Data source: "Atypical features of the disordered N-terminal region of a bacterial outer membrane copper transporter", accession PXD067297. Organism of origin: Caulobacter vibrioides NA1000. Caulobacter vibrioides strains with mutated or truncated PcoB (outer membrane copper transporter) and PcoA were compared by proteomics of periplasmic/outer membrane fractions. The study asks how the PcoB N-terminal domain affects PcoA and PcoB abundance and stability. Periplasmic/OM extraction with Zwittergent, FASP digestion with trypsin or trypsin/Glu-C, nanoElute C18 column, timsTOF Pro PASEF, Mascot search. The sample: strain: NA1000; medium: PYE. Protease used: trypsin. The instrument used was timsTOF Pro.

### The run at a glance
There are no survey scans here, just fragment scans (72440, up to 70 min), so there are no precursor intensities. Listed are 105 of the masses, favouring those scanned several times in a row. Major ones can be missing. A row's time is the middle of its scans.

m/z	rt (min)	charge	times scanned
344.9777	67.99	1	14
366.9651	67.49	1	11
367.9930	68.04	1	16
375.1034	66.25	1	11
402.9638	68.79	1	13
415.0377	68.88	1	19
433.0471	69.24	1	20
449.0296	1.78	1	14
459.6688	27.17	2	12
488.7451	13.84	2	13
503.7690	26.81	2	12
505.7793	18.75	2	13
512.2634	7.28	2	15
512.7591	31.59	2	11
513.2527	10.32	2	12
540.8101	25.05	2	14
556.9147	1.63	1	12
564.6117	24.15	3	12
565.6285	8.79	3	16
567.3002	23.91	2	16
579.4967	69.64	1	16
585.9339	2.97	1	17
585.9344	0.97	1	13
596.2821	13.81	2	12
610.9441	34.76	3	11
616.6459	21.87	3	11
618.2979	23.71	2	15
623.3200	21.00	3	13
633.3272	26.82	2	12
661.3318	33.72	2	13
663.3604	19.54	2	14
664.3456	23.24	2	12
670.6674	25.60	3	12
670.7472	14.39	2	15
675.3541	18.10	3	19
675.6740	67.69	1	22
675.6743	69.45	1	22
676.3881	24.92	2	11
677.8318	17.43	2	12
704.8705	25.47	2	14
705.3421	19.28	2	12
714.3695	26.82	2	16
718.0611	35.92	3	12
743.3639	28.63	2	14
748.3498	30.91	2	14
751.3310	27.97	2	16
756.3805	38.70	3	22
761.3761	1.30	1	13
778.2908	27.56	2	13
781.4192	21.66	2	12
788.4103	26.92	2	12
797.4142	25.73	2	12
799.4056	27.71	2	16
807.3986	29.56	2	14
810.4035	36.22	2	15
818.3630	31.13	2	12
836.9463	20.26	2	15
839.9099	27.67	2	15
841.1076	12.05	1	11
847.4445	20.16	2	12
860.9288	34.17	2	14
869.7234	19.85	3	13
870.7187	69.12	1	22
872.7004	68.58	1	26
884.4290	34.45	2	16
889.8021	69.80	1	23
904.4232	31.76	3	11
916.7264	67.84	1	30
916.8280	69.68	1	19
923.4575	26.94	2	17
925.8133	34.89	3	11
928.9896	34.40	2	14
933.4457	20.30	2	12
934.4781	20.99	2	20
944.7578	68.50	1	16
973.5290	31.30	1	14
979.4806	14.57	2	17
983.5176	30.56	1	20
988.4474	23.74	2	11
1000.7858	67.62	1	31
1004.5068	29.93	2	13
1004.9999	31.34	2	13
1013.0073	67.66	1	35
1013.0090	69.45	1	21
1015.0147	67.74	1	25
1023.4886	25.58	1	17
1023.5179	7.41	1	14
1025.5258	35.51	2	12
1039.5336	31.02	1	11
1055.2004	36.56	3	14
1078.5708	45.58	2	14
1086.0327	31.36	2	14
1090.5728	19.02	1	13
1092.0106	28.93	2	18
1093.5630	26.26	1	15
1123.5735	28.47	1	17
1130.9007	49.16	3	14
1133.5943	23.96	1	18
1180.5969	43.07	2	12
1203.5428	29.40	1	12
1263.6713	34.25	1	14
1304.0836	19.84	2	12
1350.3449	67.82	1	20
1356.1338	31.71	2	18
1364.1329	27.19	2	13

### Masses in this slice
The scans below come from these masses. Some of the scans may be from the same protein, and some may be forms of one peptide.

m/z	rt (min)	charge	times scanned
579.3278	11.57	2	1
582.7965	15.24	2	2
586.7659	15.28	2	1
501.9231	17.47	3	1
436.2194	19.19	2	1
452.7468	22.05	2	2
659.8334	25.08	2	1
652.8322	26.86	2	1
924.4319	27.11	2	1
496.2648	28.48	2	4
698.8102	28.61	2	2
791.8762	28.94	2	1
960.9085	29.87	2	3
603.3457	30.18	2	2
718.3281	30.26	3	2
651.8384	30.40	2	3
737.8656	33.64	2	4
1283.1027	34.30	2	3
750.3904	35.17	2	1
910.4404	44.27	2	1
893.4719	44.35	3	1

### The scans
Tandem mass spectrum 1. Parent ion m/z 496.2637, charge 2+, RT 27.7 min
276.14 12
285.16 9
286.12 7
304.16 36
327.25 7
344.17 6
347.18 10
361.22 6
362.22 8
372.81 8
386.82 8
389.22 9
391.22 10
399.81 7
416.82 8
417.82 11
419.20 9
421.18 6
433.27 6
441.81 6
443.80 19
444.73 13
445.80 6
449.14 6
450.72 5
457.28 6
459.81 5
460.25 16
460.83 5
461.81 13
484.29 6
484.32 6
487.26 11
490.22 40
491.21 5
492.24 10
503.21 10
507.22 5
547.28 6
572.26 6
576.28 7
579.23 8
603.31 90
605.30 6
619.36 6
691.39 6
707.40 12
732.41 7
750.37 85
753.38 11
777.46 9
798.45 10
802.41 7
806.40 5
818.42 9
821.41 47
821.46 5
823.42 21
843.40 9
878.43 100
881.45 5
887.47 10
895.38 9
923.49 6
Hits:
* IGAFLADER	0.99
Protein: TonB-dependent receptor (CCNA_03444, A0A0H3CDA5)
Matched peaks: 878.43 y8 | 603.31 y5 | 750.37 y6 | 821.41 y7 | 490.22 y4 | 304.16 y2 | 276.14 internal GAF | 487.26 prec-H2O(2+) | 389.22 b4 | 361.22 a4 | 484.29 b5-H2O

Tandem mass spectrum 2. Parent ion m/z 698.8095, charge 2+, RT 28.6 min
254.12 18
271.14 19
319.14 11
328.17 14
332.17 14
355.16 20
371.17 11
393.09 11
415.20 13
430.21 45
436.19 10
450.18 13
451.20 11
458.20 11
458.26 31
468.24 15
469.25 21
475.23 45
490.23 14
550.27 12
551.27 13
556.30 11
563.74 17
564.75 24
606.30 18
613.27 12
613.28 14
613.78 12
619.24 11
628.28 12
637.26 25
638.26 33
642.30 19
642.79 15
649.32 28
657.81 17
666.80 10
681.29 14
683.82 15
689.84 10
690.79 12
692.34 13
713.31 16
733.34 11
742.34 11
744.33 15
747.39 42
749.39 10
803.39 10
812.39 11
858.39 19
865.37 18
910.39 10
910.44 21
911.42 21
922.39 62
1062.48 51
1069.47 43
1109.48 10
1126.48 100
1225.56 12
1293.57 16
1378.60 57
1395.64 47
Hits:
* NGVGFGDLGEM(ox)ER	0.99
Protein: TonB-dependent receptor (CCNA_03444, A0A0H3CDA5)
Matched peaks: 1126.48 y10 | 922.39 y8 | 475.23 b5 | 1069.47 y9 | 637.26 y5 | 271.14 b3 | 858.39 y8-CH4SO | 254.12 b3-NH3 | 865.37 y7 | 563.74 y10(2+) | 328.17 b4 | 613.28 y11(2+) | 1225.56 y11 | 451.20 y3 | 619.24 y5-H2O | 458.20 b5-NH3 | 742.34 b8-H2O | 1109.48 y10-NH3

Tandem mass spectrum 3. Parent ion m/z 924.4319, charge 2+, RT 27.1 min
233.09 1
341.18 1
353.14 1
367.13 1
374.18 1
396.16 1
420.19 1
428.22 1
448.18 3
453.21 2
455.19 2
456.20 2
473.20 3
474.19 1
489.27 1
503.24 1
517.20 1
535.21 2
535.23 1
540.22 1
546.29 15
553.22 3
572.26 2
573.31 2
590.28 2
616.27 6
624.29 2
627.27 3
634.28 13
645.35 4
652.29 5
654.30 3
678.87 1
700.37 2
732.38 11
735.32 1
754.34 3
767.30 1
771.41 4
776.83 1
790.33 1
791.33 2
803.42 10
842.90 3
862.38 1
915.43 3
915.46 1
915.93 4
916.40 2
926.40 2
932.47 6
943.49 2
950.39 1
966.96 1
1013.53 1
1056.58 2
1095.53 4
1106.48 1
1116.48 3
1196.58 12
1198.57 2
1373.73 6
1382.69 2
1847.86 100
Hits:
* YSGSASVTYEASVGDNLK	0.99
Protein: TonB-dependent receptor (CCNA_03444, A0A0H3CDA5)
Matched peaks: 1847.86 prec | 546.29 y5 | 634.28 b7-H2O | 1196.58 y11 | 732.38 y7 | 803.42 y8 | 932.47 y9 | 652.29 b7 | 915.93 prec-NH3(2+) | 1095.53 y10 | 645.35 y6 | 448.18 b5-H2O | 1116.48 b11 | 553.22 b6 | 915.43 prec-H2O(2+) | 842.90 y17(2+) | 590.28 y11-NH3(2+) | 535.21 b6-H2O | 624.29 a7 | 916.40 b9 | 1382.69 y13 | 233.09 b2-H2O | 735.32 b8-H2O | 489.27 y4
Probable second peptide in the scan: GSAQEPGYLTAAQAASAPR [z=2] - 473.20 b5 | 627.27 b7 | 700.37 y7 | 771.41 y8 | 943.49 y10 | 1056.58 y11

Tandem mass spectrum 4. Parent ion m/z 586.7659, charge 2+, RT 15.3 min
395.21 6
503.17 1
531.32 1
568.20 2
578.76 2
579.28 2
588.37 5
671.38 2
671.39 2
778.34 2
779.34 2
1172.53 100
Hits:
* RYDVEDYGR	0.60
Protein: TetR-family transcriptional regulator (CCNA_03296, A0A0H3CCR9), if the peptide is right
Matched peaks: 1172.53 prec | 395.21 y3 | 778.34 b6

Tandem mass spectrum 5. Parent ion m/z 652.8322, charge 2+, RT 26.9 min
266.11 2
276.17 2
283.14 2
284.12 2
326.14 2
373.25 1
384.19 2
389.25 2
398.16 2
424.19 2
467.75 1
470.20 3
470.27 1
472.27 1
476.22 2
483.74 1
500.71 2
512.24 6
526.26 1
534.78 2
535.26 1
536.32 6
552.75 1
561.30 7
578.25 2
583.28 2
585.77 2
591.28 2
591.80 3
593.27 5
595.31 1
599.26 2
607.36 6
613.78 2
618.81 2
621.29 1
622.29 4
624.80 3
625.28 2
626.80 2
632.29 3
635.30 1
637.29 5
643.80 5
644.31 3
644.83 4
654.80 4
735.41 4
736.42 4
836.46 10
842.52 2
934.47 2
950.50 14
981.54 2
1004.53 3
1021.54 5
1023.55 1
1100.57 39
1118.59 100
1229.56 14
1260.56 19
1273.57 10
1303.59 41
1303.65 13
Hits:
* DAPANTQAFLTR	0.99
Protein: Thiol:disulfide interchange protein tlpA (CCNA_03788, A0A0H3CED5)
Matched peaks: 1118.59 y10 | 1100.57 y10-H2O | 950.50 y8 | 836.46 y7 | 607.36 y5 | 536.32 y4 | 1021.54 y9 | 735.41 y6 | 644.31 prec-NH3(2+) | 1004.53 y9-NH3 | 276.17 y2 | 384.19 internal PANT | 583.28 internal PANTQA | 284.12 b3 | 283.14 internal PAN | 389.25 y3 | 266.11 b3-H2O | 595.31 y11(2+)

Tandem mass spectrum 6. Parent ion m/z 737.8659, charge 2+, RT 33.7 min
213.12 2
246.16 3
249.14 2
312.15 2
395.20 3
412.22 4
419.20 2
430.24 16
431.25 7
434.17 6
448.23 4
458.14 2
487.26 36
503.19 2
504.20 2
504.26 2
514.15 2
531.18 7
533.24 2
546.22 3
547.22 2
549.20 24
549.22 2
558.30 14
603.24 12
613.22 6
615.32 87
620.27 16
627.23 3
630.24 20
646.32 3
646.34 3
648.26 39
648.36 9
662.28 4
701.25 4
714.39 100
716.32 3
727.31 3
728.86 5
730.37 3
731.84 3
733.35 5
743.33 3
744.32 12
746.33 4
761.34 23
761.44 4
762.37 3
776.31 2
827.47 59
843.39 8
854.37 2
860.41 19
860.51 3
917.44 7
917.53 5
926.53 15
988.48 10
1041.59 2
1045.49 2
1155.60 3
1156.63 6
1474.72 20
Hits:
* DGFNDVIVGAGPSAR	0.99
Protein: TonB-dependent receptor (CCNA_03444, A0A0H3CDA5)
Matched peaks: 714.39 y8 | 615.32 y7 | 827.47 y9 | 648.26 b6 | 487.26 y5 | 549.20 b5 | 761.34 b7 | 1474.72 prec | 860.41 b8 | 620.27 a6 | 430.24 y4 | 926.53 y10 | 558.30 y6 | 744.32 b7-NH3 | 988.48 b10 | 843.39 b8-NH3 | 531.18 b5-H2O | 917.44 b9 | 434.17 b4 | 728.86 prec-H2O(2+) | 733.35 a7 | 246.16 y2 | 1155.60 y12 | 743.33 b7-H2O | 1045.49 b11

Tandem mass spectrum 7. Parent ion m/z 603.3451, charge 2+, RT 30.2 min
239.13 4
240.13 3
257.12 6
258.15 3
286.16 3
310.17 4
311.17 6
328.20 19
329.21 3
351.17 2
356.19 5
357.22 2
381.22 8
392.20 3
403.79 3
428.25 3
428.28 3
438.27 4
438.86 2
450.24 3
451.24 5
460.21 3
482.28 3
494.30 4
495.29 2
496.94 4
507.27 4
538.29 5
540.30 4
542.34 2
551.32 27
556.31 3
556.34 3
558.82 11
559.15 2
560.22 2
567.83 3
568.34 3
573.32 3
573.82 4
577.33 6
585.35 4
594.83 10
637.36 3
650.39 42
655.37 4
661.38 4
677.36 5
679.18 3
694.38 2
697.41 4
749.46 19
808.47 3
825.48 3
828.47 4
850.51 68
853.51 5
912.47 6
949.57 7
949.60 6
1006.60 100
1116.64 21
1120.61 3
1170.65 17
Hits:
* AQGVTVVGIAYK	0.99
Protein: Thiol:disulfide interchange protein tlpA (CCNA_03788, A0A0H3CED5)
Matched peaks: 1006.60 y10 | 850.51 y8 | 650.39 y6 | 551.32 y5 | 1116.64 y11-H2O | 328.20 a4 | 749.46 y7 | 558.82 y11-H2O(2+) | 594.83 prec-NH3(2+) | 381.22 y3 | 949.57 y9 | 257.12 b3 | 538.29 b6-H2O | 356.19 b4 | 494.30 y4 | 310.17 y2 | 655.37 b7 | 637.36 b7-H2O | 808.47 b9-NH3 | 567.83 y11(2+) | 556.31 b6 | 825.48 b9 | 495.29 y10-NH3(2+) | 694.38 b8-H2O

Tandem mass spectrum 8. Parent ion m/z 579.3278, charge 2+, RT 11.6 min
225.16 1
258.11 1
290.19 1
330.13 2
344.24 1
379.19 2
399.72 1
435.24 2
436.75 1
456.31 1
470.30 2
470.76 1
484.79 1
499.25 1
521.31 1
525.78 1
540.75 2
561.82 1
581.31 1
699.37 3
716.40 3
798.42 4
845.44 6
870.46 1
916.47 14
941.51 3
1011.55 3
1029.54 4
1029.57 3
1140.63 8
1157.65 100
Hits:
* DLKLAQEAAAK	0.60
Protein: 3-hydroxyisobutyrate dehydrogenase (CCNA_01416, A0A0H3C9B4), if the peptide is right
Matched peaks: 1157.65 prec | 798.42 b7 | 1011.55 b10 | 435.24 b8(2+) | 470.30 b4 | 470.76 b9(2+) | 399.72 b7(2+)

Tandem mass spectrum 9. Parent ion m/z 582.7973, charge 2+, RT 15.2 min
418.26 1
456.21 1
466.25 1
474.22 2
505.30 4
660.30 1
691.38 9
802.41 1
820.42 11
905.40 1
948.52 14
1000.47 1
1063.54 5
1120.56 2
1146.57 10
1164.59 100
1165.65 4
Hits:
* TDKEWSGTIK	0.99
Protein: TonB-dependent receptor (CCNA_03444, A0A0H3CDA5)
Matched peaks: 1164.59 prec | 948.52 y8 | 820.42 y7 | 691.38 y6 | 1063.54 y9 | 505.30 y5 | 474.22 b4 | 418.26 y4 | 905.40 b8 | 660.30 b5 | 802.41 y7-H2O | 1000.47 b9-H2O | 466.25 y8-NH3(2+) | 456.21 b4-H2O

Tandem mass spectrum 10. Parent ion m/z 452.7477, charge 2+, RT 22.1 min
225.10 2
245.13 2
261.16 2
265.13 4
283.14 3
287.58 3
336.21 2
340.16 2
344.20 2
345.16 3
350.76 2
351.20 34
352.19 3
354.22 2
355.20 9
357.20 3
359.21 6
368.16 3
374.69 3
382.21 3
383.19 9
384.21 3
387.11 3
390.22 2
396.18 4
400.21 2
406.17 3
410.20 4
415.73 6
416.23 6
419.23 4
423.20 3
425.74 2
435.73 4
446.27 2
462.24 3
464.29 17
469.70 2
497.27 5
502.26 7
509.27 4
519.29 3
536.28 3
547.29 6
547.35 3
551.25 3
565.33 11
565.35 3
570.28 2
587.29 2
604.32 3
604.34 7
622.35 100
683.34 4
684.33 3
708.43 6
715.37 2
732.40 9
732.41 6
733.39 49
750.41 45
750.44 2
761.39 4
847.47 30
Hits:
* GPQGTLFGK	0.99
Protein: TonB-dependent receptor (CCNA_03444, A0A0H3CDA5)
Matched peaks: 622.35 y6 | 733.39 y7-NH3 | 750.41 y7 | 351.20 y3 | 847.47 y8 | 464.29 y4 | 565.33 y5 | 732.40 y7-H2O | 604.34 y6-H2O | 416.23 y8-NH3(2+) iso1 | 415.73 y8-NH3(2+) | 497.27 internal PQGTL | 265.13 b3-H2O | 683.34 b7-H2O | 419.23 internal GTLF | 283.14 b3 | 536.28 b6-H2O | 423.20 b5-H2O | 684.33 b7-NH3 | 340.16 b4 | 446.27 y4-H2O

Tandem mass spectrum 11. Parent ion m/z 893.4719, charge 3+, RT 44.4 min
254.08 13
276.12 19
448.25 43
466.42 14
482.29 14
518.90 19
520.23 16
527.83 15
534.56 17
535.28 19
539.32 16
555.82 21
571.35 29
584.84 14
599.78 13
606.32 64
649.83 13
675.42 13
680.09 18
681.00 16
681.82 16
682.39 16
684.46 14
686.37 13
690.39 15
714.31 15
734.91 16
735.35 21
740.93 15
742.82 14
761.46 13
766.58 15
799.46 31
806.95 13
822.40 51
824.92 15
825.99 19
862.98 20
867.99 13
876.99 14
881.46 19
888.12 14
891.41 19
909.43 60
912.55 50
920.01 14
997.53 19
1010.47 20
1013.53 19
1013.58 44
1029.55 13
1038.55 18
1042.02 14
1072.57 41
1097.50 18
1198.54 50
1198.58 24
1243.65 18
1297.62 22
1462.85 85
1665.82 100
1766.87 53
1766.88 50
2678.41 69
Hits:
* DIKDLTILTPGLTVTSTSSEASTTAR	0.99
Protein: TonB-dependent receptor (CCNA_03444, A0A0H3CDA5)
Matched peaks: 1665.82 y17 | 1462.85 b14-H2O | 2678.41 prec | 606.32 y6 | 909.43 y9 | 1766.87 y18 | 822.40 y8 | 912.55 b8 | 1198.54 y12 | 1013.58 b9 | 448.25 y4 | 1072.57 b21(2+) | 799.46 b7 | 1297.62 y13 | 735.35 y7 | 555.82 b10(2+) | 1010.47 y10 | 535.28 y5 | 891.41 y9-H2O | 1038.55 y21-H2O(2+) | 1097.50 y11 | 1243.65 b25-H2O(2+) | 682.39 b13-H2O(2+) | 740.93 b14(2+) | 824.92 y17-NH3(2+) | 876.99 b17-NH3(2+) | 920.01 b18-H2O(2+) | 599.78 y12(2+) | 686.37 b6

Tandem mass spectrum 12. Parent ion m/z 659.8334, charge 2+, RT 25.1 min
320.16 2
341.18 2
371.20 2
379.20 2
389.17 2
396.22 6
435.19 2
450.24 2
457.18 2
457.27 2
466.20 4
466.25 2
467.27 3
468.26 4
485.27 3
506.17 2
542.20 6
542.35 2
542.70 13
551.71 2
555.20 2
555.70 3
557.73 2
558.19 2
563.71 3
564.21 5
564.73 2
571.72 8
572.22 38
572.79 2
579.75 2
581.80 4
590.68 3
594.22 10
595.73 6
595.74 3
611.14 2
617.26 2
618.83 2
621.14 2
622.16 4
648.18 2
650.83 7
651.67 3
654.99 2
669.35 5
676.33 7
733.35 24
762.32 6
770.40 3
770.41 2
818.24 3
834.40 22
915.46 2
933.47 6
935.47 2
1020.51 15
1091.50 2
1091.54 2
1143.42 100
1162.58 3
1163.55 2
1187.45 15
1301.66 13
Hits:
* GVAASVTGPLM(ox)GDK	0.99
Protein: TonB-dependent receptor (CCNA_03444, A0A0H3CDA5)
Matched peaks: 733.35 y7 | 834.40 y8 | 1020.51 y10 | 650.83 prec-H2O(2+) | 676.33 y6 | 933.47 y9 | 581.80 y12(2+) | 466.20 y4 | 1162.58 y12 | 485.27 b6 | 467.27 b6-H2O | 457.27 a6 | 1091.54 y11 | 572.79 y12-H2O(2+) | 770.41 y8-CH4SO | 915.46 y9-H2O

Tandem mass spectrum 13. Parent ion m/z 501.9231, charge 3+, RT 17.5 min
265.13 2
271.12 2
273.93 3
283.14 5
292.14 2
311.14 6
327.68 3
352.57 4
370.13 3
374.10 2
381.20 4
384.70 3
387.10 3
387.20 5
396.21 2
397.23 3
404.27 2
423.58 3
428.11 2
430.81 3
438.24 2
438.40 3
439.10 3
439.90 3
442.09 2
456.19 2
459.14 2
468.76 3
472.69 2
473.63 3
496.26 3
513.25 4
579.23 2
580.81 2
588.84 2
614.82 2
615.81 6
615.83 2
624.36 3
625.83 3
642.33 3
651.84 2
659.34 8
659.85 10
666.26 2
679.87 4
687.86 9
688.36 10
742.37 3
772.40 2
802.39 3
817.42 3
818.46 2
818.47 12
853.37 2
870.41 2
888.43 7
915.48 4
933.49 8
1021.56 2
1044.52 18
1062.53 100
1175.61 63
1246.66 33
Hits:
* EGAAIEDFKRPDR	0.99
Protein: UDP-glucose 6-dehydrogenase (CCNA_02464, A0A0H3C951)
Matched peaks: 1062.53 y8 | 1175.61 y9 | 1246.66 y10 | 1044.52 y8-H2O | 818.47 y6 | 659.85 y11(2+) iso1 | 688.36 y12(2+) iso1 | 687.86 y12(2+) | 659.34 y11(2+) | 933.49 y7 | 311.14 b4-H2O | 387.20 y3 | 915.48 y7-H2O | 327.68 y5-NH3(2+) | 439.90 y11(3+) | 496.26 prec-NH3(3+) | 614.82 y10-H2O(2+)

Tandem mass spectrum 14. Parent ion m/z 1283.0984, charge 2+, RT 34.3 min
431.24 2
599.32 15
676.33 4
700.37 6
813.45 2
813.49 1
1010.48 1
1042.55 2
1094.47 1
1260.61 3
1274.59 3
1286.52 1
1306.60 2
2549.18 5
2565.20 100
Hits:
* DLATFQTNSDGGVGC(cam)GTALTPAGQAR	0.90
Protein: TonB-dependent receptor (CCNA_03444, A0A0H3CDA5)
Matched peaks: 2565.20 prec | 599.32 y6 | 700.37 y7 | 676.33 b6 | 1274.59 prec-NH3(2+) | 431.24 y4 | 1042.55 y11 | 1306.60 b13 | 813.45 y8

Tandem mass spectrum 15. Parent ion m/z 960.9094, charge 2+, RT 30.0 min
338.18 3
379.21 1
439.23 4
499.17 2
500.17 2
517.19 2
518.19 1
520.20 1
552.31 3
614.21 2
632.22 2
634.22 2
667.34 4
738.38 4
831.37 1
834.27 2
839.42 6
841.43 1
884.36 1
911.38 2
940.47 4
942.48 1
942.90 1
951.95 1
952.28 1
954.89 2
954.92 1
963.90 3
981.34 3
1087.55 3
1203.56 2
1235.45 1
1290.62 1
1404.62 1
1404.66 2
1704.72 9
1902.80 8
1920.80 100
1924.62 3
Hits:
* TDN(deam)GQDSDFTTADITYR	0.80
* TDNGQ(deam)DSDFTTADITYR	0.15
The peaks do not settle the modification site.
Protein: TonB-dependent receptor (CCNA_03444, A0A0H3CDA5)
Matched peaks (first sequence): 1920.80 prec | 1704.72 y15 | 839.42 y7 | 439.23 y3 | 940.47 y8 | 667.34 y5 | 738.38 y6 | 1087.55 y9 | 338.18 y2 | 552.31 y4 | 981.34 b9 | 632.22 b6 | 500.17 b5-NH3 | 614.21 b6-H2O | 499.17 b5-H2O | 517.19 b5 | 834.27 b8 | 1404.62 y12

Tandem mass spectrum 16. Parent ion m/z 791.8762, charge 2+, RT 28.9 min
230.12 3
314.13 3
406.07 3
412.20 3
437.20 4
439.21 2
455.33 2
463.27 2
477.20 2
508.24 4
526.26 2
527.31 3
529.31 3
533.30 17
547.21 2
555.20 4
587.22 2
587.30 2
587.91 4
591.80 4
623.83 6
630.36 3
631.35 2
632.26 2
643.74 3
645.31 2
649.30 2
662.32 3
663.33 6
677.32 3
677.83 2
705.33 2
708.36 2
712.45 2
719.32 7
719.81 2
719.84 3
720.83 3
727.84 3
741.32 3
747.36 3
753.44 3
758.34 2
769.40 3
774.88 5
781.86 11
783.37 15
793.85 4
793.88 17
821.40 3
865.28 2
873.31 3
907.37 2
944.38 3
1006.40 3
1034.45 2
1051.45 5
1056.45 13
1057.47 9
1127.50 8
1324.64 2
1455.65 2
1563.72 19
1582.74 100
Hits: no reliable match

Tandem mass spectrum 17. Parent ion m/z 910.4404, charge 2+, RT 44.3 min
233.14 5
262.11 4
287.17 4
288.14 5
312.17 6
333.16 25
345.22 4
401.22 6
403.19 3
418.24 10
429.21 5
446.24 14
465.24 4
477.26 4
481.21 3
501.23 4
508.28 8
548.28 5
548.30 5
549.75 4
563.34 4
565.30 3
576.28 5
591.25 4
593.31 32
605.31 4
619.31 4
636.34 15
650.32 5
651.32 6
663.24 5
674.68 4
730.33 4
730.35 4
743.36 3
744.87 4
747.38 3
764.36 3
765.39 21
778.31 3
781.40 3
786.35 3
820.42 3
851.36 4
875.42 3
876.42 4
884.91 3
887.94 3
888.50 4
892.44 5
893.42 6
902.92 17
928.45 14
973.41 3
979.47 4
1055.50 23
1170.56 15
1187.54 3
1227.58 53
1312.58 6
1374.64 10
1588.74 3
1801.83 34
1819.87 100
Hits:
* ANFLFGNQYEQYLGR	0.99
Protein: TonB-dependent receptor (CCNA_03444, A0A0H3CDA5)
Matched peaks: 1819.87 prec | 1227.58 y10 | 593.31 b5 | 333.16 b3 | 1055.50 b9 | 765.39 y6 | 1170.56 y9 | 636.34 y5 | 928.45 y7 | 446.24 b4 | 1374.64 y11 | 508.28 y4 | 1312.58 b11 | 650.32 b6 | 892.44 b8 | 576.28 b5-NH3 | 429.21 b4-NH3 | 465.24 internal FLFG | 619.31 y5-NH3 | 764.36 b7 | 1588.74 b13 | 747.38 y6-H2O

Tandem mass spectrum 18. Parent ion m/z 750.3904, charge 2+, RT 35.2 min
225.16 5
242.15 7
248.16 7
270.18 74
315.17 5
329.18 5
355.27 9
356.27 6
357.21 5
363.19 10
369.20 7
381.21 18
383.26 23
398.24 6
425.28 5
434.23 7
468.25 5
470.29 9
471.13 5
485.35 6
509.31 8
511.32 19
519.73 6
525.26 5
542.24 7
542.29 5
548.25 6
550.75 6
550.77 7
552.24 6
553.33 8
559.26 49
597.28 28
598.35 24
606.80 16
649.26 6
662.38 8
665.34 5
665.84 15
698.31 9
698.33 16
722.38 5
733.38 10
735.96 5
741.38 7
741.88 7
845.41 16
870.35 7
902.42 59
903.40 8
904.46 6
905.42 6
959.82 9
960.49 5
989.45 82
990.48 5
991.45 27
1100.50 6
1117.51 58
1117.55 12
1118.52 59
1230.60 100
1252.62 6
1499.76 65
Hits:
* GLVIQSGFTYADTK	0.99
Protein: TonB-dependent receptor (CCNA_03444, A0A0H3CDA5)
Matched peaks: 1230.60 y11 | 989.45 y9 | 270.18 b3 | 1499.76 prec | 902.42 y8 | 1118.52 y10 iso1 | 1117.51 y10 | 559.26 y10(2+) | 597.28 y5 | 598.35 b6 | 383.26 b4 | 511.32 b5 | 845.41 y7 | 698.33 y6 | 606.80 y11-H2O(2+) | 363.19 y3 | 355.27 a4 | 248.16 y2 | 242.15 internal IQ | 741.88 prec-NH3(2+) | 434.23 y4 | 741.38 prec-H2O(2+) | 1252.62 b12 | 550.75 y10-NH3(2+) | 1100.50 y10-NH3 | 329.18 internal IQS | 665.34 y12(2+)

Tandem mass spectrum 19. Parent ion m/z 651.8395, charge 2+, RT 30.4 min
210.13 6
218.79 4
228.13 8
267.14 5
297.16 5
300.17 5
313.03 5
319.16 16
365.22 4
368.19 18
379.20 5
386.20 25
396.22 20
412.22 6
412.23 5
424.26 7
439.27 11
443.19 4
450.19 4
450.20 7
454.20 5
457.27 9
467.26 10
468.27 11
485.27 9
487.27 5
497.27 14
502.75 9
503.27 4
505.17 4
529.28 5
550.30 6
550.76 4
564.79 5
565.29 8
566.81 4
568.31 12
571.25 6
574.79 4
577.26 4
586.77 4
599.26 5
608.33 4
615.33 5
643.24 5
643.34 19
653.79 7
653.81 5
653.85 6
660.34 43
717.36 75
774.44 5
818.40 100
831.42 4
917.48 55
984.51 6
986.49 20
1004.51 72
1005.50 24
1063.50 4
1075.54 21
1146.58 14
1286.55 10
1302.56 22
Against scan 12, this peptide measures about 15.99 Da lighter. The peaks in common include scan 12's b6. Moved by the same mass: that scan's y4 to 450.20, y6 to 660.34, y7 to 717.36, y8 to 818.40, y9 to 917.48.
Hits:
* GVAASVTGPLMGDK	0.99
Protein: TonB-dependent receptor (CCNA_03444, A0A0H3CDA5)
Matched peaks: 818.40 y8 | 717.36 y7 | 1004.51 y10 | 917.48 y9 | 660.34 y6 | 386.20 b5 | 1075.54 y11 | 986.49 y10-H2O | 643.34 b8 | 368.19 b5-H2O | 319.16 y3 | 1146.58 y12 | 568.31 b7-H2O | 467.26 b6-H2O | 485.27 b6 | 502.75 y10(2+) | 228.13 b3 | 450.20 y4 | 984.51 b11 | 210.13 b3-H2O

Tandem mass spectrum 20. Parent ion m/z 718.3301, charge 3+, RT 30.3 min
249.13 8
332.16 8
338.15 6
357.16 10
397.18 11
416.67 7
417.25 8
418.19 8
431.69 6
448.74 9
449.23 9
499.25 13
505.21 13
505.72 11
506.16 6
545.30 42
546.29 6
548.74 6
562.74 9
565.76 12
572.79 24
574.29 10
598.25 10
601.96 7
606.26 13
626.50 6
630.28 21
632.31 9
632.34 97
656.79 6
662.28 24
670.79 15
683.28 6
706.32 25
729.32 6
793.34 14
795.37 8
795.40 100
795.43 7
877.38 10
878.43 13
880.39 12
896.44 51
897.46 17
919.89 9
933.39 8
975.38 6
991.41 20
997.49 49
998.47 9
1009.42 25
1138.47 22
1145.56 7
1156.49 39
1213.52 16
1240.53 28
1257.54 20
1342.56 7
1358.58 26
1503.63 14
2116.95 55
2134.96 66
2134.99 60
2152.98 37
Hits:
* NKDGTNYSEFTTYSQELR	0.99
Protein: TonB-dependent receptor (CCNA_03444, A0A0H3CDA5)
Matched peaks: 795.40 y6 | 632.34 y5 | 896.44 y7 | 997.49 y8 | 545.30 y4 | 1156.49 b10 | 2152.98 prec | 1240.53 b11-NH3 | 1358.58 b12 | 1009.42 b9 | 572.79 y9(2+) | 1138.47 b10-H2O | 630.28 b6 | 991.41 b9-H2O | 1257.54 b11 | 670.79 b12-H2O(2+) | 793.34 b7 | 1503.63 b13-H2O | 505.21 b9(2+) | 878.43 y7-H2O | 499.25 y8(2+) | 880.39 b8 | 397.18 b7(2+) | 448.74 y7(2+) | 249.13 internal FT | 417.25 y3 | 933.39 b16(2+) | 431.69 b8-H2O(2+)

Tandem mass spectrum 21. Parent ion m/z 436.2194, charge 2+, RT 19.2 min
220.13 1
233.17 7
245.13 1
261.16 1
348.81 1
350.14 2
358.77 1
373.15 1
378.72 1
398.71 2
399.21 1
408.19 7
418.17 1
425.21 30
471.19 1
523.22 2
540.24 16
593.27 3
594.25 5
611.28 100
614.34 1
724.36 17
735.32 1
Hits:
* FIADYSR	0.99
Protein: TonB-dependent receptor (CCNA_03444, A0A0H3CDA5)
Matched peaks: 611.28 y5 | 425.21 y3 | 724.36 y6 | 540.24 y4 | 233.17 a2 | 594.25 y5-NH3 | 593.27 y5-H2O | 350.14 internal ADY | 261.16 b2

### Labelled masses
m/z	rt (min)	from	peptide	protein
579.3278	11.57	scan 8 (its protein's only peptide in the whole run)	DLKLAQEAAAK (uncertain)	3-hydroxyisobutyrate dehydrogenase (A0A0H3C9B4), if the peptide is right (rests on one peptide)
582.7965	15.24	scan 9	TDKEWSGTIK	TonB-dependent receptor (A0A0H3CDA5)
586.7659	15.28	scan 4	RYDVEDYGR (uncertain)	TetR-family transcriptional regulator (A0A0H3CCR9), if the peptide is right
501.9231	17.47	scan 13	EGAAIEDFKRPDR	UDP-glucose 6-dehydrogenase (A0A0H3C951)
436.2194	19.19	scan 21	FIADYSR	TonB-dependent receptor (A0A0H3CDA5)
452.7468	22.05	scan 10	GPQGTLFGK	TonB-dependent receptor (A0A0H3CDA5)
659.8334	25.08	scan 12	GVAASVTGPLM(ox)GDK	TonB-dependent receptor (A0A0H3CDA5)
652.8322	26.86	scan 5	DAPANTQAFLTR	Thiol:disulfide interchange protein tlpA (A0A0H3CED5)
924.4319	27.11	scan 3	YSGSASVTYEASVGDNLK	TonB-dependent receptor (A0A0H3CDA5)
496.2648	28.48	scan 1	IGAFLADER	TonB-dependent receptor (A0A0H3CDA5)
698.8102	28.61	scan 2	NGVGFGDLGEM(ox)ER	TonB-dependent receptor (A0A0H3CDA5)
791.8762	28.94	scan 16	unknown	-
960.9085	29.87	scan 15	TDN(deam)GQDSDFTTADITYR (site uncertain)	TonB-dependent receptor (A0A0H3CDA5)
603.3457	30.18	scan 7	AQGVTVVGIAYK	Thiol:disulfide interchange protein tlpA (A0A0H3CED5)
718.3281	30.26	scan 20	NKDGTNYSEFTTYSQELR	TonB-dependent receptor (A0A0H3CDA5)
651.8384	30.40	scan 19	GVAASVTGPLMGDK	TonB-dependent receptor (A0A0H3CDA5)
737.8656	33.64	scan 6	DGFNDVIVGAGPSAR	TonB-dependent receptor (A0A0H3CDA5)
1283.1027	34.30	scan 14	DLATFQTNSDGGVGC(cam)GTALTPAGQAR	TonB-dependent receptor (A0A0H3CDA5)
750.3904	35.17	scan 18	GLVIQSGFTYADTK	TonB-dependent receptor (A0A0H3CDA5)
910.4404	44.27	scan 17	ANFLFGNQYEQYLGR	TonB-dependent receptor (A0A0H3CDA5)
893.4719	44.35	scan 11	DIKDLTILTPGLTVTSTSSEASTTAR	TonB-dependent receptor (A0A0H3CDA5)

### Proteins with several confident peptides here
- Scans 1, 2, 3, 6, 9, 10, 11, 12, 14, 15, 17, 18, 19, 20 and 21: 14 peptides of TonB-dependent receptor (CCNA_03444, A0A0H3CDA5). These scans cover residues 71-96, 125-137, 143-151, 184-197, 210-224, 251-257, 336-370, 382-390, 395-409, 482-507, 543-552, 672-685 and 713-730 of its 837 residues.
- Scans 5 and 7: 2 peptides of Thiol:disulfide interchange protein tlpA (CCNA_03788, A0A0H3CED5). These scans cover residues 89-112 of its 170 residues.